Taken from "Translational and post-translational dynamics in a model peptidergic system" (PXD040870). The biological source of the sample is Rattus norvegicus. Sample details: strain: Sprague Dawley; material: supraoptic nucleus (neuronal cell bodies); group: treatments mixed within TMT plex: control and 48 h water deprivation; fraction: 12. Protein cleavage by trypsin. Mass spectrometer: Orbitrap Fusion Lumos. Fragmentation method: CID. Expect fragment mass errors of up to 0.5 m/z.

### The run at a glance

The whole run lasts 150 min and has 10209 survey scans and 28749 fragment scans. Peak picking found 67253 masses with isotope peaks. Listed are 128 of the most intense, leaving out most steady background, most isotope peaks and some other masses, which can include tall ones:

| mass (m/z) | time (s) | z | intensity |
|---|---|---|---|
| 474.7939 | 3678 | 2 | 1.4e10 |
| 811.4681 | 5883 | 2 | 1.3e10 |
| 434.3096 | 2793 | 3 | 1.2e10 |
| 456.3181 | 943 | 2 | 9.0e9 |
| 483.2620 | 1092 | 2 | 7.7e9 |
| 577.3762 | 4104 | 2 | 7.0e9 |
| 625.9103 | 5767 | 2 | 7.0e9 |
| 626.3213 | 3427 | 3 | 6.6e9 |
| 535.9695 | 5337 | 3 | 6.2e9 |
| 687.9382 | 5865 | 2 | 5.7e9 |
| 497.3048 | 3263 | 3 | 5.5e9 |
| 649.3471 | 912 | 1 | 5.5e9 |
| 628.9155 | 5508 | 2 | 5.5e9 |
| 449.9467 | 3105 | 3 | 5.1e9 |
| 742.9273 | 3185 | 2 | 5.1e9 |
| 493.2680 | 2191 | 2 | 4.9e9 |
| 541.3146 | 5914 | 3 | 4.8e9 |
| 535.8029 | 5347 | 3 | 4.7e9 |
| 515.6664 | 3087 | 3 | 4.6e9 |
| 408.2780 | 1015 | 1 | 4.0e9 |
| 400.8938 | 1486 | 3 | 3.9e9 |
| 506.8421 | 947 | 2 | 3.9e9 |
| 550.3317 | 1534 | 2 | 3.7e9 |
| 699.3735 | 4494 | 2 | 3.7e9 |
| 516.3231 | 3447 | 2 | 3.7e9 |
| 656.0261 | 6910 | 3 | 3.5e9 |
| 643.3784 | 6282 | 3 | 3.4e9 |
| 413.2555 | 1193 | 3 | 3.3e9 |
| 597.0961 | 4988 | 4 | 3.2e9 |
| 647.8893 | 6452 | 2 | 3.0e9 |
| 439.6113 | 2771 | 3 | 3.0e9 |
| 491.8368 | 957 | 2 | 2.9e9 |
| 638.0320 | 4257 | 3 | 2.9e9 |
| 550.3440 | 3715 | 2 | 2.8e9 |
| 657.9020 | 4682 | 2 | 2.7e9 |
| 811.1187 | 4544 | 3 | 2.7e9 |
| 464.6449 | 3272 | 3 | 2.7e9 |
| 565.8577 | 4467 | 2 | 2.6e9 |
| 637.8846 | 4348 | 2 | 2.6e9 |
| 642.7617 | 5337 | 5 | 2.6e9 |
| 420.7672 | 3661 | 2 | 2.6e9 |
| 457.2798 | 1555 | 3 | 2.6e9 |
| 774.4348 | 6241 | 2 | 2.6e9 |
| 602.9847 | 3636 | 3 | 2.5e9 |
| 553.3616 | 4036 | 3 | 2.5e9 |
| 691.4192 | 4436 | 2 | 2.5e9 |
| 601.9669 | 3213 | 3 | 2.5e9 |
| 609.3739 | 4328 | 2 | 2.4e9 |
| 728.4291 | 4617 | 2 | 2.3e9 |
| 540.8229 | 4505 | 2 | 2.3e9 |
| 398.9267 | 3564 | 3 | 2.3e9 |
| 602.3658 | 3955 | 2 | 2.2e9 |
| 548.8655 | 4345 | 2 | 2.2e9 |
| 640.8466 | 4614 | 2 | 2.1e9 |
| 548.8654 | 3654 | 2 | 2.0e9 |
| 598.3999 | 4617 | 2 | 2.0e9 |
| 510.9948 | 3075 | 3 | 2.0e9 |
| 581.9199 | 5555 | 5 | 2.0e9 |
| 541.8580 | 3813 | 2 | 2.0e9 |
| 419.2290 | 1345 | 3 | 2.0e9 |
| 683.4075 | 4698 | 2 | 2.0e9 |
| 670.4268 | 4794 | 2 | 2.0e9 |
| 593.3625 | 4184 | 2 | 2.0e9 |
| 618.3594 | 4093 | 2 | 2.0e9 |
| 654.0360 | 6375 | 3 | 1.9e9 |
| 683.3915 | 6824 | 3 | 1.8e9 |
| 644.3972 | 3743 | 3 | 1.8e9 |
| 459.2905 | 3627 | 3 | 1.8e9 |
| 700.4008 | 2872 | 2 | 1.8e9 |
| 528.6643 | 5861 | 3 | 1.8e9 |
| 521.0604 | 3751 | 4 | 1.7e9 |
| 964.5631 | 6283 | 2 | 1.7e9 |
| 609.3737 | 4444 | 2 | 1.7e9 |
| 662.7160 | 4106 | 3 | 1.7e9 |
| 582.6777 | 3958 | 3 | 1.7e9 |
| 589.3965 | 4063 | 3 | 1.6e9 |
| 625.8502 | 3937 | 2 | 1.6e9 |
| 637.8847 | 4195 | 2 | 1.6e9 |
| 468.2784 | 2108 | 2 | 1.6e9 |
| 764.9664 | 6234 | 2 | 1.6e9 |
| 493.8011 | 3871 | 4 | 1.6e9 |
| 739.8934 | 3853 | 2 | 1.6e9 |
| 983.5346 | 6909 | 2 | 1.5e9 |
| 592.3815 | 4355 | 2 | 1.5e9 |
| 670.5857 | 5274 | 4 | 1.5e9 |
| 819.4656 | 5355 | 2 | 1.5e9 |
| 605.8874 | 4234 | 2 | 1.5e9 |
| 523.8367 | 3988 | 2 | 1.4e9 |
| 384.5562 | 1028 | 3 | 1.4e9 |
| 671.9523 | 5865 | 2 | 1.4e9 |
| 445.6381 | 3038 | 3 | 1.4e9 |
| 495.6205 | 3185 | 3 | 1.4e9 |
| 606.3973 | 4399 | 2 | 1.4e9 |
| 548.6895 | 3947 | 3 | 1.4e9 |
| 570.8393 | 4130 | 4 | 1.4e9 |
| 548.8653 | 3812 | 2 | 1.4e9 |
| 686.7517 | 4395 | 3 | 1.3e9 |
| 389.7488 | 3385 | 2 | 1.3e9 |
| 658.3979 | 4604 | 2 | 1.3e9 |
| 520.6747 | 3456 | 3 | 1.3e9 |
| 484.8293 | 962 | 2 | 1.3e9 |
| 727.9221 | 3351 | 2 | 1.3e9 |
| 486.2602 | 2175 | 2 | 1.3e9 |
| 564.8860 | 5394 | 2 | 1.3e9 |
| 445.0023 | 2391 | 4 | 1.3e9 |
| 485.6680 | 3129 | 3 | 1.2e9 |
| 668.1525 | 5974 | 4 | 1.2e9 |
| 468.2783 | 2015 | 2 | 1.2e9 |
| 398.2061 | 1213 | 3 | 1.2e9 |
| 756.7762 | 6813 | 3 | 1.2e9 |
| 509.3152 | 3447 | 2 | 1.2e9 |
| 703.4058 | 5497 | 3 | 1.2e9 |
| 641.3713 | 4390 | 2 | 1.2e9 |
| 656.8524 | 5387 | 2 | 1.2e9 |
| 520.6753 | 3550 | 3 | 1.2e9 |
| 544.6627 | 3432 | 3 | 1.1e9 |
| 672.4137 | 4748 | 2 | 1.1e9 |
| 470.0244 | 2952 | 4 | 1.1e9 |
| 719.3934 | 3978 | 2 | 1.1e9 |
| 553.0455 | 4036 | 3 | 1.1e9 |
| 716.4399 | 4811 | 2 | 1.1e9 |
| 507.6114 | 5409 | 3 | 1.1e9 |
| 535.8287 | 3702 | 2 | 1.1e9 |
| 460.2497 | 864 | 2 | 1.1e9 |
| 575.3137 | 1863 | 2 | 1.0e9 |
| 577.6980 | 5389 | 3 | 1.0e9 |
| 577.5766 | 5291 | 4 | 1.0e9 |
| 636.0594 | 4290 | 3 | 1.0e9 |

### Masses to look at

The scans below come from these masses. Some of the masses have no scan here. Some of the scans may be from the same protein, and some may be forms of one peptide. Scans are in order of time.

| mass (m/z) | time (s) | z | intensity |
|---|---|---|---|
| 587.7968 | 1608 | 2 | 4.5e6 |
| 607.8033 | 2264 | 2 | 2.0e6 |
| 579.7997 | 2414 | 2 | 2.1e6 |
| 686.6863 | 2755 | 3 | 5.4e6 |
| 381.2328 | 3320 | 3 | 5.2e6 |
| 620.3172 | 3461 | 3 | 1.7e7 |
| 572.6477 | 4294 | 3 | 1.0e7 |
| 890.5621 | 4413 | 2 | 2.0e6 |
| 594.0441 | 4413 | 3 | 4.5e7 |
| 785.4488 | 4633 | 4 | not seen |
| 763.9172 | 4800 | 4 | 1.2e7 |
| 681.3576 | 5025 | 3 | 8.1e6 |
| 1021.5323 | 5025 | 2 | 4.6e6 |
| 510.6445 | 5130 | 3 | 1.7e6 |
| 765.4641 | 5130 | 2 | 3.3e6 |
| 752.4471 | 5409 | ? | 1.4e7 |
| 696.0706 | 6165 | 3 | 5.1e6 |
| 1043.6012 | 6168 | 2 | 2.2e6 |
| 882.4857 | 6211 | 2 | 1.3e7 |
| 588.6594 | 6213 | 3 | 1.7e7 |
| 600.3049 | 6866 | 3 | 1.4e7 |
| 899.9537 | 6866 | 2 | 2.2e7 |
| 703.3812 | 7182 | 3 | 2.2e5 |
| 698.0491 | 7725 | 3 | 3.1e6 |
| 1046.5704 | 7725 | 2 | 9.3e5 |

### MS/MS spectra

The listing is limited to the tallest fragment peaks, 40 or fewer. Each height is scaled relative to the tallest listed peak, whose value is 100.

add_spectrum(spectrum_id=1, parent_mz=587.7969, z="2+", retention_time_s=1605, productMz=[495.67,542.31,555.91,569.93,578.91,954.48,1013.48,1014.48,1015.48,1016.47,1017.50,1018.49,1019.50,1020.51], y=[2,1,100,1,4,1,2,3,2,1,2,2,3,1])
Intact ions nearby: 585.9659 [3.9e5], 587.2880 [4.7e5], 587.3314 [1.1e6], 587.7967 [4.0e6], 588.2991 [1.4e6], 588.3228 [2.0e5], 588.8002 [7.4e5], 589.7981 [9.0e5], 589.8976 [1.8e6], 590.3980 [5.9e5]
Assigned peaks:
precursor-H2O++	578.91
Match: (+304.21)-GPSYGM(+15.99)SR
Est. probability: 0.60

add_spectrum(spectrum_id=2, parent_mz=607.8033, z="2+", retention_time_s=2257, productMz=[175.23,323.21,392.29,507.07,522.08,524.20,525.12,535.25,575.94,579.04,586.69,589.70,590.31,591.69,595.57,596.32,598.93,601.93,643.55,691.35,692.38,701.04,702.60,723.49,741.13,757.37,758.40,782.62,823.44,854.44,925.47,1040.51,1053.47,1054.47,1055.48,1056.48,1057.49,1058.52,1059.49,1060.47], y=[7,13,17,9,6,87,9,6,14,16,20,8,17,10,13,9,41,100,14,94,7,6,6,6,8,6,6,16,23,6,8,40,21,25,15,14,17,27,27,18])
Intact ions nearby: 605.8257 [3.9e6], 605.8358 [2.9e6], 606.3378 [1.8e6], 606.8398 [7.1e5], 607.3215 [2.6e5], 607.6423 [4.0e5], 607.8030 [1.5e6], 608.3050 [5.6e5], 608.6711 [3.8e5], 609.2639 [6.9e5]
Assigned peaks:
y1+	175.23
b1+	392.29
y4+	524.20
y4+ M+1	525.12
precursor-H2O++	598.93
b4+	691.35
b4+ M+1	692.38
y7+	823.44
b5+	854.44
b6+	925.47
b7+	1040.51
Match: (+304.21)-SPSDYADR
Est. probability: 0.85

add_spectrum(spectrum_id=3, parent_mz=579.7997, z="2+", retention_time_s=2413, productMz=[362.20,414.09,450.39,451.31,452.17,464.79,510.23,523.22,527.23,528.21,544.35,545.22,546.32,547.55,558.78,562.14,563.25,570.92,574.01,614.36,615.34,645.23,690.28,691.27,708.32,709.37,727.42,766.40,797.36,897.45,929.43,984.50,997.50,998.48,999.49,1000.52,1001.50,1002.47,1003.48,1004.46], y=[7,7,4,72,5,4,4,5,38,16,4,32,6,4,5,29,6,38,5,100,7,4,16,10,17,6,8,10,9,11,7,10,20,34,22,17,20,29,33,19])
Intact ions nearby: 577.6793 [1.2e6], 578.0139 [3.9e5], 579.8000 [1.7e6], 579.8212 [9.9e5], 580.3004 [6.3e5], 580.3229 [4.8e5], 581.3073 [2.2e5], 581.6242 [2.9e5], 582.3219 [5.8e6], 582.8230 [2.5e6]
Assigned peaks:
b1+	362.20
y4+	450.39
precursor-H2O++	570.92
b5+	766.40
y7+	797.36
b6+	897.45
b7+	984.50
Match: (+304.21)-GPSYGMSR
Est. probability: 0.90

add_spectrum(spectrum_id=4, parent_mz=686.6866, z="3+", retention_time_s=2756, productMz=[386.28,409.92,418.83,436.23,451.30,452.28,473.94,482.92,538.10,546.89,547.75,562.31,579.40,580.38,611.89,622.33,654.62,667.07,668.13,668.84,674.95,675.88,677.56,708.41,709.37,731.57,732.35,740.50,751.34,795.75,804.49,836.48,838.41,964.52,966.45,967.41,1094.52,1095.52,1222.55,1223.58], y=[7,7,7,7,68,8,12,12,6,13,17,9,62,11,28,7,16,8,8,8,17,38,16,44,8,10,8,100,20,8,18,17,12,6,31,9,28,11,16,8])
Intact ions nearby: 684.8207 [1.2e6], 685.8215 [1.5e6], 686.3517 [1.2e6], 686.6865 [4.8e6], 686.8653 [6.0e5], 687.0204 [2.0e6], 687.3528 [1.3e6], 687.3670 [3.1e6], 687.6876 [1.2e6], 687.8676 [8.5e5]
Assigned peaks:
y4++	418.83
b1+	436.23
y1+	451.30
y1+ M+1	452.28
y5++	482.92
y6++	546.89
b7++	547.75
y2-NH3+	562.31
y2+	579.40
y2+ M+1	580.38
b8++	611.89
b3+	622.33
y8++	654.62
b9++	675.88
y3+	708.41
y3+ M+1	709.37
b10-H2O++	731.57
b10++	740.50
b4+	751.34
b11++	804.49
y4+	836.48
b5+	838.41
y5+	964.52
b6+	966.45
b6+ M+1	967.41
b7+	1094.52
b7+ M+1	1095.52
b8+	1222.55
b8+ M+1	1223.58
Match: (+304.21)-MGEESQQQQEQK(+304.21)
Est. probability: 0.99

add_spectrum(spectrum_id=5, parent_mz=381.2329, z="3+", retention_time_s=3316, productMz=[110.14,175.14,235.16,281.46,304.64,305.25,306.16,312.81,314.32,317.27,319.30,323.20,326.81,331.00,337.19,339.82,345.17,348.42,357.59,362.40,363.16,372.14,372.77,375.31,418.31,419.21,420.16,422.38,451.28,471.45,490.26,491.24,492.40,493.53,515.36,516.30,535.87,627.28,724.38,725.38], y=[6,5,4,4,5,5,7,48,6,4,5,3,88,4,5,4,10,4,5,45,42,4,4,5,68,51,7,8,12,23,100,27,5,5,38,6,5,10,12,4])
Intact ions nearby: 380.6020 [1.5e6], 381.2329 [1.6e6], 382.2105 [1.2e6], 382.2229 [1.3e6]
Assigned peaks:
Imm-H	110.14
y1+	175.14
y2+	306.16
y5++	314.32
b3++	326.81
b4++	362.40
b1+	418.31
y3+	419.21
y3+ M+1	420.16
y4+	490.26
y4+ M+1	491.24
b2+	515.36
b2+ M+1	516.30
y5+	627.28
y6+	724.38
y6+ M+1	725.38
Match: (+304.21)-LPHAIMR
Est. probability: 0.99

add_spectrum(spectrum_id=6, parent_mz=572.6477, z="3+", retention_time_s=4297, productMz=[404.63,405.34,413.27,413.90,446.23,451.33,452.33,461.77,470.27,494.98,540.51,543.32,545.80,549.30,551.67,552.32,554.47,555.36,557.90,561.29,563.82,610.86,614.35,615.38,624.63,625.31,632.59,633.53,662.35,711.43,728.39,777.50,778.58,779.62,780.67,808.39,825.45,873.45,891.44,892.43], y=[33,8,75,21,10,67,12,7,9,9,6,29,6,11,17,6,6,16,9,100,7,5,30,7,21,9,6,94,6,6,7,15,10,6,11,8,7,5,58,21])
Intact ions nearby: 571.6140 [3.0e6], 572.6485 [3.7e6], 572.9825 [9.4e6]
Assigned peaks:
y4++	413.27
b5++	446.23
y1+	451.33
y1+ M+1	452.33
y5++	470.27
b6++	494.98
b2+	549.30
b7++	551.67
y2+	614.35
y2+ M+1	615.38
b8++	633.53
b3+	662.35
y3-NH3+	711.43
y3+	728.39
b4+	777.50
y4+	825.45
b5-H2O+	873.45
b5+	891.44
b5+ M+1	892.43
Match: (+304.21)-PM(+15.99)IDNPNYK(+304.21)
Est. probability: 0.80
Other possibilities: (+304.21)-P(+15.99)MIDNPNYK(+304.21) [0.20]

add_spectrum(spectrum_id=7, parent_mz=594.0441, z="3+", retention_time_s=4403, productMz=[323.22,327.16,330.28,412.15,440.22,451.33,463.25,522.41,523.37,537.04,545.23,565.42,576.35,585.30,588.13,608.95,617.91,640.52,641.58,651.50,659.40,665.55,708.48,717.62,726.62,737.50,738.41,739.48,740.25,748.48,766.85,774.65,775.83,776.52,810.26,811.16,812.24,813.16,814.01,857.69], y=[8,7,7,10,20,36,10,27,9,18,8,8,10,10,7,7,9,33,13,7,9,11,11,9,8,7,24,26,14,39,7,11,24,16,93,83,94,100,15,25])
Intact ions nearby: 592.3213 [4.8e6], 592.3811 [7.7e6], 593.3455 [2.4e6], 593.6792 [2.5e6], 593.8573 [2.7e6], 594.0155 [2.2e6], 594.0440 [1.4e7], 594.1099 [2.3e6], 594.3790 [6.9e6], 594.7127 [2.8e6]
Assigned peaks:
y1+	451.33
y7++	522.41
b4++	537.04
b5++	565.42
precursor-H2O+++	588.13
b6++	608.95
y3+	651.50
b7++	665.55
y4+	708.48
b1+	737.50
Match: (+304.21)-K(+304.21)TSFGSLK(+304.21)
Est. probability: 0.99

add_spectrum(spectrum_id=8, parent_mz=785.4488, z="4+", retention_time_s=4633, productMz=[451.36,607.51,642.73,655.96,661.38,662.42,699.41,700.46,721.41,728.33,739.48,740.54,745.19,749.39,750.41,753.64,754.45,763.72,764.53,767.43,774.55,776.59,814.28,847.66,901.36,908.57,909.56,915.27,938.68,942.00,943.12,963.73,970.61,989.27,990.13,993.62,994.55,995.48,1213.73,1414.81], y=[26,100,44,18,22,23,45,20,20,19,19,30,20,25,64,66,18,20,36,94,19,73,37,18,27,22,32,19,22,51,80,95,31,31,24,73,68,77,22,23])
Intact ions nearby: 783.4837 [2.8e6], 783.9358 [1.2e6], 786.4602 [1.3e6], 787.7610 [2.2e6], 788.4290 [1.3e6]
Assigned peaks:
b5++	607.51
y17+++	642.73
b6++	655.96
y6+	699.41
y6+ M+1	700.46
b11++	847.66
b19+++	908.57
a3+	909.56
y16++	915.27
y17++	963.73
b21+++	989.27
b5+	1213.73
Match: (+304.21)-AK(+304.21)EFEPPSAGAAATAK(+304.21)PGQEIR
Est. probability: 0.90

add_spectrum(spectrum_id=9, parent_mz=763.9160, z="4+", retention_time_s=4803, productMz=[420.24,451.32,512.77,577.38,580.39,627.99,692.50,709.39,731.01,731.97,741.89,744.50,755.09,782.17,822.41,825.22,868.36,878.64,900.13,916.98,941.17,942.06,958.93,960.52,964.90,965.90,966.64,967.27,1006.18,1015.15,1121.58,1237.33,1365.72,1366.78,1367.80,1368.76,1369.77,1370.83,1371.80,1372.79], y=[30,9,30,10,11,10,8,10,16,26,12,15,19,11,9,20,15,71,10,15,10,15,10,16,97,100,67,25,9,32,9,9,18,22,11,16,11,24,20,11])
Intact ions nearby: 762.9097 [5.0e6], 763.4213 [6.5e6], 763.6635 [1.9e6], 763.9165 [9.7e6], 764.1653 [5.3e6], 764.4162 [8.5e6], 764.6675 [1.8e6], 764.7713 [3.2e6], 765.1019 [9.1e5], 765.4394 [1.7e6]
Assigned peaks:
b1+	420.24
y1+	451.32
b4++	512.77
b5++	577.38
y2+	580.39
y6++ or y3-NH3+	692.50
y3+	709.39
b11+++	744.50
y4+	822.41
b13+++	825.22
b14+++	868.36
y14+++	878.64
b10++	900.13
y11-H2O++	1006.18
y11++	1015.15
b13++	1237.33
y6-NH3+	1366.78
y6-NH3+ M+1	1367.80
Match: (+304.21)-N(+0.98)K(+304.21)GDEEEEEEK(+304.21)LEEK(+304.21)
Est. probability: 0.98

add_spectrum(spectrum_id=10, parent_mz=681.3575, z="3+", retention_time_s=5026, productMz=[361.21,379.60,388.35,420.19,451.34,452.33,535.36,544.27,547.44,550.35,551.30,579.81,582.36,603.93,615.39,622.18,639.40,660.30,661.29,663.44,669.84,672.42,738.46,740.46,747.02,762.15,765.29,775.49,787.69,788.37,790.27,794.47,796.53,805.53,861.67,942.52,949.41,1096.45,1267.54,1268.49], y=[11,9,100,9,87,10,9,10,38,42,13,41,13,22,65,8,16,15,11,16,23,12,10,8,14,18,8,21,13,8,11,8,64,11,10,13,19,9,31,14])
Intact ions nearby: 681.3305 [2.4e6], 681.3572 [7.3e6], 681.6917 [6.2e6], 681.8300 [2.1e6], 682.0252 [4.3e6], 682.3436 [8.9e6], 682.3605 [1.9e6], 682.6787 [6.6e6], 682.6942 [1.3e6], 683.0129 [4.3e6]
Assigned peaks:
y4++	388.35
y1+	451.34
y1+ M+1	452.33
y7++	547.44
y2+	550.35
y2+ M+1	551.30
y8++	603.93
y9++	639.40
b7-H2O+	660.30
b15++	747.02
y12++	762.15
b8+	765.29
y4+	775.49
b16++	796.53
y13++	805.53
b10+	949.41
b11+	1096.45
b13+	1267.54
b13+ M+1	1268.49
Match: FGDLSSASAIM(+15.99)GNPQVK(+304.21)
Est. probability: 0.99

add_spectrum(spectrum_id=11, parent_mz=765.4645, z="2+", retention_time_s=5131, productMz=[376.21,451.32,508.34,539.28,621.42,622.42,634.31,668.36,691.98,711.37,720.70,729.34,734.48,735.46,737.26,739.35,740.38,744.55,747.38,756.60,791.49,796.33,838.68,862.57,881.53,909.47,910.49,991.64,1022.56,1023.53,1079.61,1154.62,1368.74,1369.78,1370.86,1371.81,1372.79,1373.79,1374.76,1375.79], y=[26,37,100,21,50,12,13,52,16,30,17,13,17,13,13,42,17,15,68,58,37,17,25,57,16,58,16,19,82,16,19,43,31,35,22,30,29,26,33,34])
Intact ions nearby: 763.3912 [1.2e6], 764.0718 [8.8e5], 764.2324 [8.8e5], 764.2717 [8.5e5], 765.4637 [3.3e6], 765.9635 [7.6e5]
Assigned peaks:
b1+	376.21
y1+	451.32
y2+	508.34
b2+	539.28
y3+	621.42
y3+ M+1	622.42
b3+	668.36
a4+	711.37
y4+	734.48
b4+	739.35
b4+ M+1	740.38
precursor-H2O++	756.60
y5+	791.49
b5+	796.33
y6+	862.57
a6+	881.53
b6+	909.47
b6+ M+1	910.49
y7+	991.64
b7+	1022.56
b7+ M+1	1023.53
b8+	1079.61
y8+	1154.62
Match: (+304.21)-AYEAGLIGK(+304.21)
Est. probability: 0.99

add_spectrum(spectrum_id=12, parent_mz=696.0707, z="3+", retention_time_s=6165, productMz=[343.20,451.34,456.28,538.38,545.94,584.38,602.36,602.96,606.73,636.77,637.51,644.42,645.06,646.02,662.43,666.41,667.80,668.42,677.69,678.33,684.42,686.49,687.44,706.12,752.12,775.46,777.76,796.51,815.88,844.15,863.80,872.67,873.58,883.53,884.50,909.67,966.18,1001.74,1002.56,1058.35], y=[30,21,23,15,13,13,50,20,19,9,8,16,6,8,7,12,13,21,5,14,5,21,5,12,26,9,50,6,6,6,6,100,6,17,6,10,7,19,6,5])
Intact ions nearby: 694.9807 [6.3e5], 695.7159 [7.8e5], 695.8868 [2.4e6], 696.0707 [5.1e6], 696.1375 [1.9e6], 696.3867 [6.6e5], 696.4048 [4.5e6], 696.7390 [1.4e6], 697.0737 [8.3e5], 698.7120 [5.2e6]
Assigned peaks:
y3+	343.20
y4+	456.28
b9++	545.94
y5+	584.38
b10++	602.36
b11-H2O++	636.77
b5-H2O+	644.42
b11++	646.02
b5+	662.43
b12-H2O++	686.49
b13++	752.12
b6+	775.46
y7+	796.51
b14++	815.88
b15++	872.67
y8+	883.53
y8+ M+1	884.50
Match: (+304.21)-GSAAALSNNLSVLQLPAR
Est. probability: 0.90

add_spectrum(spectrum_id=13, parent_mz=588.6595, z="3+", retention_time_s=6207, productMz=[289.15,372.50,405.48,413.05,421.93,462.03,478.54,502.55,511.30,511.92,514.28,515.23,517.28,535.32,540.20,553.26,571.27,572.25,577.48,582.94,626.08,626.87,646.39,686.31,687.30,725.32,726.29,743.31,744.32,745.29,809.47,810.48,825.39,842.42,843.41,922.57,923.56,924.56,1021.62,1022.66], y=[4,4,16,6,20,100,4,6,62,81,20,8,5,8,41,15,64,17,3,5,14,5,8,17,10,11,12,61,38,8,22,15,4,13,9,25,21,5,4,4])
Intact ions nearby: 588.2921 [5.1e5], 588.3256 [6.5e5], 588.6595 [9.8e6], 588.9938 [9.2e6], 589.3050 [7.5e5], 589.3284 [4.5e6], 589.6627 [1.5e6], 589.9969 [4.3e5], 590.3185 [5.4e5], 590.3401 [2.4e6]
Assigned peaks:
y2+	289.15
b4++	405.48
y8++	421.93
b5++	462.03
y9++	478.54
b6-H2O++	502.55
b6++	511.30
y4+	514.28
y4+ M+1	515.23
b2+	517.28
b7++	540.20
y5-H2O+	553.26
y5+	571.27
y5+ M+1	572.25
b9++	626.08
b3+	646.39
y6+	686.31
y6+ M+1	687.30
y7-H2O+	725.32
y7-NH3+	726.29
y7+	743.31
y7+ M+1	744.32
b4+	809.47
b4+ M+1	810.48
y8-NH3+	825.39
y8+	842.42
b5+	922.57
b6+	1021.62
Match: (+304.21)-IVEYLVGDGPQNR
Est. probability: 0.99

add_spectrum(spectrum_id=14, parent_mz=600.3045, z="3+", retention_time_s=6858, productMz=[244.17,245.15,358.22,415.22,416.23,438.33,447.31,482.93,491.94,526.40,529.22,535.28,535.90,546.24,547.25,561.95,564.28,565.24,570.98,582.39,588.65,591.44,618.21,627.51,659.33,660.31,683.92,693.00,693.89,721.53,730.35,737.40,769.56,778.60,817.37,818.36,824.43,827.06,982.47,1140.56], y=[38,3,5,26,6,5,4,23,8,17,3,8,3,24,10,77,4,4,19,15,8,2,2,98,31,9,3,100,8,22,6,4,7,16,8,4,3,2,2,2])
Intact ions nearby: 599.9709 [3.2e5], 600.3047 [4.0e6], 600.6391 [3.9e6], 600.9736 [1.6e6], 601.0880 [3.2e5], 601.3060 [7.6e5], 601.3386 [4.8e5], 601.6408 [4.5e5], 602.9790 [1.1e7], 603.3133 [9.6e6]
Assigned peaks:
y2+	244.17
y3+	358.22
y4+	415.22
y4+ M+1	416.23
b7-H2O++	482.93
b7++	491.94
b8-H2O++	526.40
y5-NH3+	529.22
b8++	535.28
y5+	546.24
y5+ M+1	547.25
b9-H2O++	561.95
b9++	570.98
b10++	627.51
y6+	659.33
y6+ M+1	660.31
b11-H2O++	683.92
b11++	693.00
b12++	721.53
y7+	730.35
b4+	737.40
b13-H2O++	769.56
b13++	778.60
y8+	817.37
y8+ M+1	818.36
b5+	824.43
b14++	827.06
b7+	982.47
b9+	1140.56
Match: (+304.21)-FGDLSSASAIMGNPQ
Est. probability: 0.99

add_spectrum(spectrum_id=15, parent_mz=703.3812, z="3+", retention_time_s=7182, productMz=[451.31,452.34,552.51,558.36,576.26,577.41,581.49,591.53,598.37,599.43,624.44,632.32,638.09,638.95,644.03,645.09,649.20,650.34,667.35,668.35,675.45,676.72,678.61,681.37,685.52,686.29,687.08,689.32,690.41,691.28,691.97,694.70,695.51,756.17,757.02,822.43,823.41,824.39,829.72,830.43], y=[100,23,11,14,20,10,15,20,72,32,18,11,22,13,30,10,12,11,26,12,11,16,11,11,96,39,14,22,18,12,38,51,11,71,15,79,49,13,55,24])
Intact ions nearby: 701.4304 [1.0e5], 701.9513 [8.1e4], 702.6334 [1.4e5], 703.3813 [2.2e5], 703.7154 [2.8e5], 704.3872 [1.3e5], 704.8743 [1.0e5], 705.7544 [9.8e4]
Assigned peaks:
y1+	451.31
y1+ M+1	452.34
b8++	591.53
y2+	598.37
y2+ M+1	599.43
y8++	644.03
b11++	756.17
b5+	822.43
b5+ M+1	823.41
b12++	829.72
Match: (+304.21)-AEM(+15.99)AVPDFSELFK(+304.21)
Est. probability: 0.90

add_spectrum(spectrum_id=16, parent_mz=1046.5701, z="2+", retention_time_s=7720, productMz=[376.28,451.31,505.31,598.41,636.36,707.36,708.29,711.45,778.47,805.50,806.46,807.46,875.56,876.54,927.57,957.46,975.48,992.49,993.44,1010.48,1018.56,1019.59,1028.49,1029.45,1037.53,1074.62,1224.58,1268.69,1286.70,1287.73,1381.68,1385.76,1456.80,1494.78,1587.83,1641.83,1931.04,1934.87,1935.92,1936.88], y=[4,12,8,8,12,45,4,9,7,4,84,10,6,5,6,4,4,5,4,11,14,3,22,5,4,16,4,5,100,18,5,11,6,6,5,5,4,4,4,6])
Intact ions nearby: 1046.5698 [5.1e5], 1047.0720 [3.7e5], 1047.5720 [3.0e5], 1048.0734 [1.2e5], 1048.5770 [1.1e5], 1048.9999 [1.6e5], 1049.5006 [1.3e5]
Compared with scan 15, this peptide measures about 16.00 Da lighter. The peaks in common include scan 15's y1+ and y2+. Shifted by that mass: that scan's b5+ to 806.46.
Assigned peaks:
b1+	376.28
y1+	451.31
b2+	505.31
y2+	598.41
b3+	636.36
b4+	707.36
b4+ M+1	708.29
y3+	711.45
a5+	778.47
b5+	806.46
b5+ M+1	807.46
a6+	875.56
y5+	927.57
b7+	1018.56
b7+ M+1	1019.59
precursor-H2O++	1037.53
y6+	1074.62
a9+	1224.58
y8-H2O+	1268.69
y8+	1286.70
y8+ M+1	1287.73
b10+	1381.68
y9+	1385.76
y10+	1456.80
b11+	1494.78
y11+	1587.83
b12+	1641.83
Match: (+304.21)-AEMAVPDFSELFK(+304.21)
Est. probability: 0.99

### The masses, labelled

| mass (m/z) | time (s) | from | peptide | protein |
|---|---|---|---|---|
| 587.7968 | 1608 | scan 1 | (+304.21)-GPSYGM(+15.99)SR (uncertain) | Tagln, if the peptide is right |
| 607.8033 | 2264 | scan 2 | (+304.21)-SPSDYADR | Rims2 |
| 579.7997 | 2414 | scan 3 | (+304.21)-GPSYGMSR | Tagln |
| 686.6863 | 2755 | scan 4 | (+304.21)-MGEESQQQQEQK(+304.21) | Rims2 |
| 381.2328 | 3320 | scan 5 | (+304.21)-LPHAIMR | Acta2 (or a close relative) |
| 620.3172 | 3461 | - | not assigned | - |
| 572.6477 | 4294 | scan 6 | (+304.21)-PM(+15.99)IDNPNYK(+304.21) (site uncertain) | Canx |
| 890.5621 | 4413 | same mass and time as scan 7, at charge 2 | (+304.21)-K(+304.21)TSFGSLK(+304.21) | Ndufv1 |
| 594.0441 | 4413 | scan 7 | (+304.21)-K(+304.21)TSFGSLK(+304.21) | Ndufv1 |
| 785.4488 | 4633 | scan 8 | (+304.21)-AK(+304.21)EFEPPSAGAAATAK(+304.21)PGQEIR | Lnpk |
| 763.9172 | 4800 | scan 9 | (+304.21)-N(+0.98)K(+304.21)GDEEEEEEK(+304.21)LEEK(+304.21) | Canx |
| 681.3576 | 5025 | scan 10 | FGDLSSASAIM(+15.99)GNPQVK(+304.21) | Hemoglobin subunit beta-2 (P11517) (or a close relative) |
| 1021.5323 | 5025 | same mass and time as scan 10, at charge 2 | FGDLSSASAIM(+15.99)GNPQVK(+304.21) | Hemoglobin subunit beta-2 (P11517) (or a close relative) |
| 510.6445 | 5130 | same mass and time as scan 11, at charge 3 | (+304.21)-AYEAGLIGK(+304.21) | Ndufv1 |
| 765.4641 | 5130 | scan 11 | (+304.21)-AYEAGLIGK(+304.21) | Ndufv1 |
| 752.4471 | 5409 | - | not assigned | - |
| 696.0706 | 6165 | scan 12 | (+304.21)-GSAAALSNNLSVLQLPAR | Wdr54 |
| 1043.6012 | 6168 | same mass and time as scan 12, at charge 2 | (+304.21)-GSAAALSNNLSVLQLPAR | Wdr54 |
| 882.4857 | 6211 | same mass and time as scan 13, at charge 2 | (+304.21)-IVEYLVGDGPQNR | Lnpk |
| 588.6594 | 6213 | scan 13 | (+304.21)-IVEYLVGDGPQNR | Lnpk |
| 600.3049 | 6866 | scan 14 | (+304.21)-FGDLSSASAIMGNPQ | Hemoglobin subunit beta-2 (P11517) (or a close relative) |
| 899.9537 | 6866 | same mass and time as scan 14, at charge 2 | (+304.21)-FGDLSSASAIMGNPQ | Hemoglobin subunit beta-2 (P11517) (or a close relative) |
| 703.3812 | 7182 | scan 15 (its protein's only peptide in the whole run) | (+304.21)-AEM(+15.99)AVPDFSELFK(+304.21) | Atp13a1 (rests on one peptide) |
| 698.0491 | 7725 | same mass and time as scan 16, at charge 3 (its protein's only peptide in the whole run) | (+304.21)-AEMAVPDFSELFK(+304.21) | Atp13a1 (rests on one peptide) |
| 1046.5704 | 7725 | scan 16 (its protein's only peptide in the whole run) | (+304.21)-AEMAVPDFSELFK(+304.21) | Atp13a1 (rests on one peptide) |

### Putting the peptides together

- Scans 2 and 4: 2 peptides of Regulating synaptic membrane exocytosis protein 2 (Rims2, Q9JIS1). These scans cover residues 75-86 and 269-276 of its 1555 residues.
- Scans 6 and 9: 2 peptides of Calnexin (Canx, P35565). These scans cover residues 373-381 and 536-550 of its 591 residues.
- Scans 7 and 11: 2 peptides of NADH dehydrogenase [ubiquinone] flavoprotein 1, mitochondrial (Ndufv1, A0A8I6ALF5). These scans cover residues 29-36 and 176-184 of its 464 residues.
- Scans 8 and 13: 2 peptides of Endoplasmic reticulum junction formation protein lunapark (Lnpk, A6HMC2). These scans cover residues 146-167 and 254-266 of its 425 residues.
- Scans 10 and 14: 2 peptides of Hemoglobin subunit beta-2 (P11517). These scans cover residues 46-62 of its 147 residues.